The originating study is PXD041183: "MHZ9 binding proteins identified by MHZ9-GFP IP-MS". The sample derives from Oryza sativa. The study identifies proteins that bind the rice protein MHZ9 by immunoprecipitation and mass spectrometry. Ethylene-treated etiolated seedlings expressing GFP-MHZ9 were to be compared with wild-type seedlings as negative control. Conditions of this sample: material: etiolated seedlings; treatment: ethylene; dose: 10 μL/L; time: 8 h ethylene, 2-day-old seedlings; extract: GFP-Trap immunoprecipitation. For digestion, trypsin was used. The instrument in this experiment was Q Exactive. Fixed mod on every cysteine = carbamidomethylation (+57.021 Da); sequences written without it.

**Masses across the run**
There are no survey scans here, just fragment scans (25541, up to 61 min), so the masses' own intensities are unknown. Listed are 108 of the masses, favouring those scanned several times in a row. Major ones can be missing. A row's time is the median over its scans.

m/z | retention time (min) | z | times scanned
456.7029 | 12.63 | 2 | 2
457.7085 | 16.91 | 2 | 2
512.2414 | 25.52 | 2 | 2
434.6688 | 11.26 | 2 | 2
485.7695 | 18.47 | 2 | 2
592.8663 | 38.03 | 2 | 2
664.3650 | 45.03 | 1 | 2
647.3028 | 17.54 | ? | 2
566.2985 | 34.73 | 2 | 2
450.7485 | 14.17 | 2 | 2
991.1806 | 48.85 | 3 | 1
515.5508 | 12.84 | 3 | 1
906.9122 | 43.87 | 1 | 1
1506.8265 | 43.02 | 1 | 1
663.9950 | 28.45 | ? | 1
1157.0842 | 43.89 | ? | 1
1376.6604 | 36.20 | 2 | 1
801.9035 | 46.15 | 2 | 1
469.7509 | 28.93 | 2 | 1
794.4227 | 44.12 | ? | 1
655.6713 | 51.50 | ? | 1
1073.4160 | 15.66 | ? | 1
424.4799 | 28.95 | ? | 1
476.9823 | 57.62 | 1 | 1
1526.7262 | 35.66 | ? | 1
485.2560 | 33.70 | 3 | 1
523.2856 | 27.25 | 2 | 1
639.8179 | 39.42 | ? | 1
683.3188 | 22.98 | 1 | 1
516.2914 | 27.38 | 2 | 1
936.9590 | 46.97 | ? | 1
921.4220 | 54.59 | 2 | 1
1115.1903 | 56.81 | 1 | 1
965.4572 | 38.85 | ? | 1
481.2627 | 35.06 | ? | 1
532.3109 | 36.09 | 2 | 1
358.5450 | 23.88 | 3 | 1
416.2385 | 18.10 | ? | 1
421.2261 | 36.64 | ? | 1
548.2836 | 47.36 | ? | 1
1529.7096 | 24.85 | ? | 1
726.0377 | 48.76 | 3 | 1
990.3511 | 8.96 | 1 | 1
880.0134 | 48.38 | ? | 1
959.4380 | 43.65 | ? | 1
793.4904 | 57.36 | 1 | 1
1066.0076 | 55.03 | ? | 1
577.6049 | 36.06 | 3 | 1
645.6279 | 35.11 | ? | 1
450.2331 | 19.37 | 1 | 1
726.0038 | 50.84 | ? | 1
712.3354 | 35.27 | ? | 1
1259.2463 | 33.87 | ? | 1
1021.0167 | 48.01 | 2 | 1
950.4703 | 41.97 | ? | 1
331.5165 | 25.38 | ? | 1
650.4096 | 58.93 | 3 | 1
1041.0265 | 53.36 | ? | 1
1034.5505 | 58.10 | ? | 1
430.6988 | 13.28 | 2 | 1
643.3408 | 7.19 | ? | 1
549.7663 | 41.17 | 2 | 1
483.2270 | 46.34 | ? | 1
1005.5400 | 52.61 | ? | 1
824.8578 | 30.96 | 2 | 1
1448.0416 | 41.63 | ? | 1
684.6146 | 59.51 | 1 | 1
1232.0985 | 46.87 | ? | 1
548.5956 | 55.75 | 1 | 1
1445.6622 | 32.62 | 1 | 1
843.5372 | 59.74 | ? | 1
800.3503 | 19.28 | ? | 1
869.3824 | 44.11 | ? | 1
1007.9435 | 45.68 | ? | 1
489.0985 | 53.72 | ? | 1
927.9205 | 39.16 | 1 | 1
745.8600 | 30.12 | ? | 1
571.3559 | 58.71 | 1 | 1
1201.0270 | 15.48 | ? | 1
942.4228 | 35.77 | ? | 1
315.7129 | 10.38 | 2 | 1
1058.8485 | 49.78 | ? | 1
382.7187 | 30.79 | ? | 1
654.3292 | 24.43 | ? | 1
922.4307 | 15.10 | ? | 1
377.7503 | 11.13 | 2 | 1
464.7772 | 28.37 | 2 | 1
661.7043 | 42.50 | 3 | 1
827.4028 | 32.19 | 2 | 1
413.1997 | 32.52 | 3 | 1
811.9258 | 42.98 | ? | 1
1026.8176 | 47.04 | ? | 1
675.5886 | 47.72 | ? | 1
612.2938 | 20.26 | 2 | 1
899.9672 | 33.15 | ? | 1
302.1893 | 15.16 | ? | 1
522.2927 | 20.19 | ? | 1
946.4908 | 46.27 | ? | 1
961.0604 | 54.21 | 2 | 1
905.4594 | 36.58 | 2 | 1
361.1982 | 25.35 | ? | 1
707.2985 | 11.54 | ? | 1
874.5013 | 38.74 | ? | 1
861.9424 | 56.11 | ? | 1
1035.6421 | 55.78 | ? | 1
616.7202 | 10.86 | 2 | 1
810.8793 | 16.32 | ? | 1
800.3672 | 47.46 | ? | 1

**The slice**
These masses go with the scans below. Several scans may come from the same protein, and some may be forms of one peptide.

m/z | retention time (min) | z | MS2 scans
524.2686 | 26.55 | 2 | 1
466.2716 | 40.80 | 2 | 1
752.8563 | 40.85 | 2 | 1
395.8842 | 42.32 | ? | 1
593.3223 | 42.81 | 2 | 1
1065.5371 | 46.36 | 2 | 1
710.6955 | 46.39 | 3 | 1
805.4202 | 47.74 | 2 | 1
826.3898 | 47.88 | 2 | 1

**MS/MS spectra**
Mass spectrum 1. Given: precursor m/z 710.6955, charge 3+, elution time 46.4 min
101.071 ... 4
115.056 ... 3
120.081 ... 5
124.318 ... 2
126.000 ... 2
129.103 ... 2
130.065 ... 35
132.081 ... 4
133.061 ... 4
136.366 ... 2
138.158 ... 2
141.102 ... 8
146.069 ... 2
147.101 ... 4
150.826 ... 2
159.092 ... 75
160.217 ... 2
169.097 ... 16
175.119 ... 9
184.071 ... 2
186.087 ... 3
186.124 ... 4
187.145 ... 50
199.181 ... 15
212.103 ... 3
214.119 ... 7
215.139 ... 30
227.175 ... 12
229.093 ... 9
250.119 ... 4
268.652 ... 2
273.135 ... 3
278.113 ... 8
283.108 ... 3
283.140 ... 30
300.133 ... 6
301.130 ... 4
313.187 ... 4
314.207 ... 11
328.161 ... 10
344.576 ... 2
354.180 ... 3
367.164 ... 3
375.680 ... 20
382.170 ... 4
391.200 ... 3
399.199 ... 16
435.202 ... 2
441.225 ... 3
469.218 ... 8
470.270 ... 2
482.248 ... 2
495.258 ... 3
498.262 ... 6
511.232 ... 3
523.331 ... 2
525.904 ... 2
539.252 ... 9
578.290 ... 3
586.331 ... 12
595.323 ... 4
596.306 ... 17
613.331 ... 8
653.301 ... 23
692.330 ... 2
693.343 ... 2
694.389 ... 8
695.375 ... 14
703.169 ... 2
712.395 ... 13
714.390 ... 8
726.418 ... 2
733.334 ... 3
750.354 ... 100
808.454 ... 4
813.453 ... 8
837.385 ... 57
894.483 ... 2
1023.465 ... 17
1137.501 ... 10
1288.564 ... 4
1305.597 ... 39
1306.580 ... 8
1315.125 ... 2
Candidates, best first:
1. TLVANNVIPANWSPNSNYR 99%
Source protein: Expansin-B6 (EXPB6, Q7XCA7)
Identified fragments: 175.119 = y1, 539.252 = y4, 653.301 = y5, 750.354 = y6, 375.680 = y6++, 837.385 = y7, 1023.465 = y8, 1137.501 = y9, 1305.597 = y11, 215.139 = b2, 314.207 = b3, 613.331 = b6, 712.395 = b7, 435.202 = y3-NH3, 733.334 = y6-NH3, 367.164 = y6-NH3++, 1288.564 = y11-NH3, 595.323 = b6-H2O, 596.306 = b6-NH3, 694.389 = b7-H2O, 695.375 = b7-NH3, 808.454 = b8-NH3, 187.145 = a2, 141.102 = internal-PA-CO, 169.097 = internal-PA, 186.087 = internal-AN, 186.124 = internal-NV-CO, 212.103 = internal-PN, 214.119 = internal-NV, 229.093 = internal-NN, 250.119 = internal-NY-CO, 273.135 = internal-NW-CO, 278.113 = internal-NY, 283.140 = internal-PAN, 300.133 = internal-ANN, 301.130 = internal-NW, 328.161 = internal-NNV, 399.199 = internal-VANN, 469.218 = internal-PANW, 159.092 = imm(W)

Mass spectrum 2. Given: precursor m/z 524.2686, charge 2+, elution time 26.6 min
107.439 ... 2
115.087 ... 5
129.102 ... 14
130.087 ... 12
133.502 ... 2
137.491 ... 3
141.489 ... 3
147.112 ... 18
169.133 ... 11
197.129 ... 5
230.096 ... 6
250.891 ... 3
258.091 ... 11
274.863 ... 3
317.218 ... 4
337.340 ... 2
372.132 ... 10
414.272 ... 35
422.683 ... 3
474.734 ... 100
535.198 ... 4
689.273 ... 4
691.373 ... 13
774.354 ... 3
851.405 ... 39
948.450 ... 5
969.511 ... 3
Candidates, best first:
1. VPCNYPGLK 99%
Source protein: Expansin-B6 (EXPB6, Q7XCA7)
Identified fragments: 147.112 = y1, 317.218 = y3, 414.272 = y4, 691.373 = y6, 851.405 = y7, 948.450 = y8, 474.734 = y8++, 197.129 = b2, 129.102 = y1-H2O, 130.087 = y1-NH3, 169.133 = a2, 230.096 = internal-PC-CO, 258.091 = internal-PC, 372.132 = internal-PCN, 535.198 = internal-PCNY, 689.273 = internal-PCNYPG

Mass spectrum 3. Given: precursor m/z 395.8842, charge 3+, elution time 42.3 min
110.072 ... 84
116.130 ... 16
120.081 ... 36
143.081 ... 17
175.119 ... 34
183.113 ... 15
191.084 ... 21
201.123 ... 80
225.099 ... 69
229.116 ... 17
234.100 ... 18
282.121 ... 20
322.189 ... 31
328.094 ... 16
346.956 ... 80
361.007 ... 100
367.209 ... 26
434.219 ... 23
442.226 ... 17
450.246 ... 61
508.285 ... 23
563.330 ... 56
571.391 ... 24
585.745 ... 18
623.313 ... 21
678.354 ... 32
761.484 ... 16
Candidates, best first:
1. HSGIIDIQFR 99%
Source protein: Expansin-B6 (EXPB6, Q7XCA7)
Identified fragments: 175.119 = y1, 322.189 = y2, 450.246 = y3, 563.330 = y4, 678.354 = y5, 225.099 = b2, 282.121 = b3, 508.285 = b5, 623.313 = b6, 201.123 = internal-ID-CO, 229.116 = internal-ID, 110.072 = imm(H), 120.081 = imm(F)

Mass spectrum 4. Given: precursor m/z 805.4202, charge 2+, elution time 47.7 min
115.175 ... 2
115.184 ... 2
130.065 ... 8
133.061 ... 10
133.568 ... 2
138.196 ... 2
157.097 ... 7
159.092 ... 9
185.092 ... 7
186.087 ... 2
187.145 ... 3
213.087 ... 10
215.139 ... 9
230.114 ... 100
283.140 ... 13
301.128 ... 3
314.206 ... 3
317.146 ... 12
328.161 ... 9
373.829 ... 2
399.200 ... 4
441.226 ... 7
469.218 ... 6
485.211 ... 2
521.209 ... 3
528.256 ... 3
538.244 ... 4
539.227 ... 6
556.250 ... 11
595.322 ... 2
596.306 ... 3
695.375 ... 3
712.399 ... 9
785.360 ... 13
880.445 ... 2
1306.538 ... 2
Compared with scan 1, the neutral mass is about 520.24 Da lighter. Recurring here: that scan's b2, b3 and b7. Moved by the same mass: scan 1's y5 to 133.061 (y1 here), y6 to 230.114 (y2 here), y7 to 317.146 (y3 here), y11 to 785.360 (y7 here).
Candidates, best first:
1. TLVANNVIPANWSPN 99%
Source protein: Expansin-B6 (EXPB6, Q7XCA7)
Identified fragments: 133.061 = y1, 230.114 = y2, 317.146 = y3, 785.360 = y7, 215.139 = b2, 314.206 = b3, 712.399 = b7, 213.087 = y2-NH3, 485.211 = y4-H2O, 595.322 = b6-H2O, 596.306 = b6-NH3, 695.375 = b7-NH3, 187.145 = a2, 157.097 = internal-SP-CO, 185.092 = internal-SP, 186.087 = internal-AN, 283.140 = internal-PAN, 301.128 = internal-NW, 328.161 = internal-NNV, 399.200 = internal-VANN, 469.218 = internal-PANW, 556.250 = internal-PANWS, 159.092 = imm(W)

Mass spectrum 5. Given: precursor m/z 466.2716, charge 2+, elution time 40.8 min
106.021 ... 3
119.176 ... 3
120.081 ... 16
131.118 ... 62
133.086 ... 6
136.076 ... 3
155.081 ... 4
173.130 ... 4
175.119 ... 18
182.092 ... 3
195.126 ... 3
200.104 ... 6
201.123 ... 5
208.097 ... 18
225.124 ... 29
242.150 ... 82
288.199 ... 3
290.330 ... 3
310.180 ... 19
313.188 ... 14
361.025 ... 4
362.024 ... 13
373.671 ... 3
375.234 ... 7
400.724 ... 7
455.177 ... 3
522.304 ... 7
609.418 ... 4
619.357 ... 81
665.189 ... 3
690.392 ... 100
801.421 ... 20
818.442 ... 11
Candidates, best first:
1. LQAPFSLR 70%
2. LQAPFSIR 25%
The sequence fits with Ile and with Leu.
Source protein: Expansin-B6 (EXPB6, Q7XCA7) (or a close relative)
Identified fragments for the first candidate: 175.119 = y1, 288.199 = y2, 375.234 = y3, 522.304 = y4, 619.357 = y5, 310.180 = y5++, 690.392 = y6, 818.442 = y7, 242.150 = b2, 313.188 = b3, 801.421 = y7-NH3, 400.724 = y7-H2O++, 225.124 = b2-NH3, 173.130 = internal-SL-CO, 200.104 = internal-QA, 201.123 = internal-SL, 120.081 = imm(F)

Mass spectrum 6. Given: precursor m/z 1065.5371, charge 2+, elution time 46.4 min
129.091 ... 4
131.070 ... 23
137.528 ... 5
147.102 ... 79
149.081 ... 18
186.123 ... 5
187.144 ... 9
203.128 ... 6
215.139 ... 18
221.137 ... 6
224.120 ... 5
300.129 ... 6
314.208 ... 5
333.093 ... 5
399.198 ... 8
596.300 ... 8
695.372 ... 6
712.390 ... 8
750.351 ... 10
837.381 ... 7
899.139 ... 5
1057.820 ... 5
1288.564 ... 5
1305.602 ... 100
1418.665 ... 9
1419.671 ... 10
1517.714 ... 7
Same neutral mass as scan 1, at another charge and at about the same time. Recurring here: scan 1's b2, b3, b7, y6, y7 and y11.
Candidates, best first:
1. TLVANNVIPANWSPNSNYR 90%
Source protein: Expansin-B6 (EXPB6, Q7XCA7)
Identified fragments: 750.351 = y6, 837.381 = y7, 1305.602 = y11, 1418.665 = y12, 215.139 = b2, 314.208 = b3, 712.390 = b7, 1288.564 = y11-NH3, 596.300 = b6-NH3, 695.372 = b7-NH3, 187.144 = a2, 300.129 = internal-ANN, 399.198 = internal-VANN, 1419.671 = y12 M+1

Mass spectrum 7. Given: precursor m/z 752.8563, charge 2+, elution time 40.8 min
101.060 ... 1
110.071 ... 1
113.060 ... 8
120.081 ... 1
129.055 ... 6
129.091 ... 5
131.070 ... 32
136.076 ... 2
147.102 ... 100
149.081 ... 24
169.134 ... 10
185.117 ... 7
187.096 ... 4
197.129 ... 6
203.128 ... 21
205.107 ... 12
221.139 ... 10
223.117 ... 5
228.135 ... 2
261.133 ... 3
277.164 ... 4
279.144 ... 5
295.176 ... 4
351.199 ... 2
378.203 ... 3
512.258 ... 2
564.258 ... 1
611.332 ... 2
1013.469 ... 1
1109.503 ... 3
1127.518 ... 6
Candidates, best first:
1. INFHVEEGSNPVY 90%
Source protein: Expansin-B6 (EXPB6, Q7XCA7)
Identified fragments: 378.203 = y3, 228.135 = b2, 512.258 = b4, 611.332 = b5, 1013.469 = b9, 1127.518 = b10, 564.258 = b10++, 1109.503 = b10-H2O, 110.071 = imm(H), 120.081 = imm(F), 136.076 = imm(Y)

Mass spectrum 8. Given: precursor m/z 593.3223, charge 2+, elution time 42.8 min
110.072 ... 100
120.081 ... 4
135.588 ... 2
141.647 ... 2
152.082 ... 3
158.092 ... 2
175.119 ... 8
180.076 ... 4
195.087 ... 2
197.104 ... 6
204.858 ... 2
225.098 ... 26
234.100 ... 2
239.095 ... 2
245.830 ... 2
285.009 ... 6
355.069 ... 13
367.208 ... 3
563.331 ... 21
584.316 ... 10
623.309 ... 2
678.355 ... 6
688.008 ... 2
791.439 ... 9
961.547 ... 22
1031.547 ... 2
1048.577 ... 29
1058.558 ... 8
The same neutral mass as scan 3, at another charge and at about the same time. The peaks in common include scan 3's b2, b6, y1, y4 and y5.
Candidates, best first:
1. HSGIIDIQFR 99%
Source protein: Expansin-B6 (EXPB6, Q7XCA7)
Identified fragments: 175.119 = y1, 563.331 = y4, 678.355 = y5, 791.439 = y6, 961.547 = y8, 1048.577 = y9, 225.098 = b2, 623.309 = b6, 158.092 = y1-NH3, 1031.547 = y9-NH3, 197.104 = a2, 584.316 = precursor-H2O++, 110.072 = imm(H), 120.081 = imm(F)

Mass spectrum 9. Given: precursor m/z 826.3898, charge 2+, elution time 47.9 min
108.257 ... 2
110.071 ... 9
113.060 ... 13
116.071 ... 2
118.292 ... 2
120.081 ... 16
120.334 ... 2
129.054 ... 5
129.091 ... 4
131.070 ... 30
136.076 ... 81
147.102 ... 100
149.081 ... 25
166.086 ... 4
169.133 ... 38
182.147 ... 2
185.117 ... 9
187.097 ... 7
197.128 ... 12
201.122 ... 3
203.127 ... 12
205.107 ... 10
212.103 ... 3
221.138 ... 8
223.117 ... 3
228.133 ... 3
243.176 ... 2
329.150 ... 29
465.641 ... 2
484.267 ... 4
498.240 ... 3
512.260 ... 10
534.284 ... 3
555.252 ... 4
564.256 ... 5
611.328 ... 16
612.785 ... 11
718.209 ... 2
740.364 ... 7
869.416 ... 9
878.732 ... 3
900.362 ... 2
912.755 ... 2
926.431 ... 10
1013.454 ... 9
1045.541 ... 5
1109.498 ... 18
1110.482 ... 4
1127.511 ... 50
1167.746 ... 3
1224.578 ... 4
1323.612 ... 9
Relative to scan 7, this peptide measures about 147.07 Da heavier. Recurring here: scan 7's b2, b4, b5, b9, b10 and b10++.
Candidates, best first:
1. INFHVEEGSNPVYF 99%
Source protein: Expansin-B6 (EXPB6, Q7XCA7)
Identified fragments: 166.086 = y1, 329.150 = y2, 228.133 = b2, 512.260 = b4, 611.328 = b5, 740.364 = b6, 869.416 = b7, 926.431 = b8, 1013.454 = b9, 1127.511 = b10, 564.256 = b10++, 1224.578 = b11, 612.785 = b11++, 1323.612 = b12, 498.240 = b9-H2O++, 1109.498 = b10-H2O, 1110.482 = b10-NH3, 555.252 = b10-H2O++, 484.267 = a4, 169.133 = internal-PV-CO, 197.128 = internal-PV, 212.103 = internal-NP, 110.071 = imm(H), 120.081 = imm(F), 136.076 = imm(Y)

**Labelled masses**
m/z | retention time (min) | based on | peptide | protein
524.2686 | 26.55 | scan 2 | VPCNYPGLK | EXPB6
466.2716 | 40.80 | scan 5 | LQAPFSLR (I or L uncertain) | EXPB6 (or a close relative)
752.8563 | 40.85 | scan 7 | INFHVEEGSNPVY | EXPB6
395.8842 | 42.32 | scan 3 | HSGIIDIQFR | EXPB6
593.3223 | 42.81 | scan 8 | HSGIIDIQFR | EXPB6
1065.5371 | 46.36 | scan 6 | TLVANNVIPANWSPNSNYR | EXPB6
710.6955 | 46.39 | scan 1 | TLVANNVIPANWSPNSNYR | EXPB6
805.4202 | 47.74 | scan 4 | TLVANNVIPANWSPN | EXPB6
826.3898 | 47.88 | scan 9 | INFHVEEGSNPVYF | EXPB6

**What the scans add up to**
- Scans 1, 2, 3, 4, 5, 6, 7, 8 and 9: 7 peptides of Expansin-B6 (EXPB6, Q7XCA7). These scans cover residues 152-161, 163-185, 236-243 and 251-269 of its 275 residues. 1 of the peptides could also come from a close relative.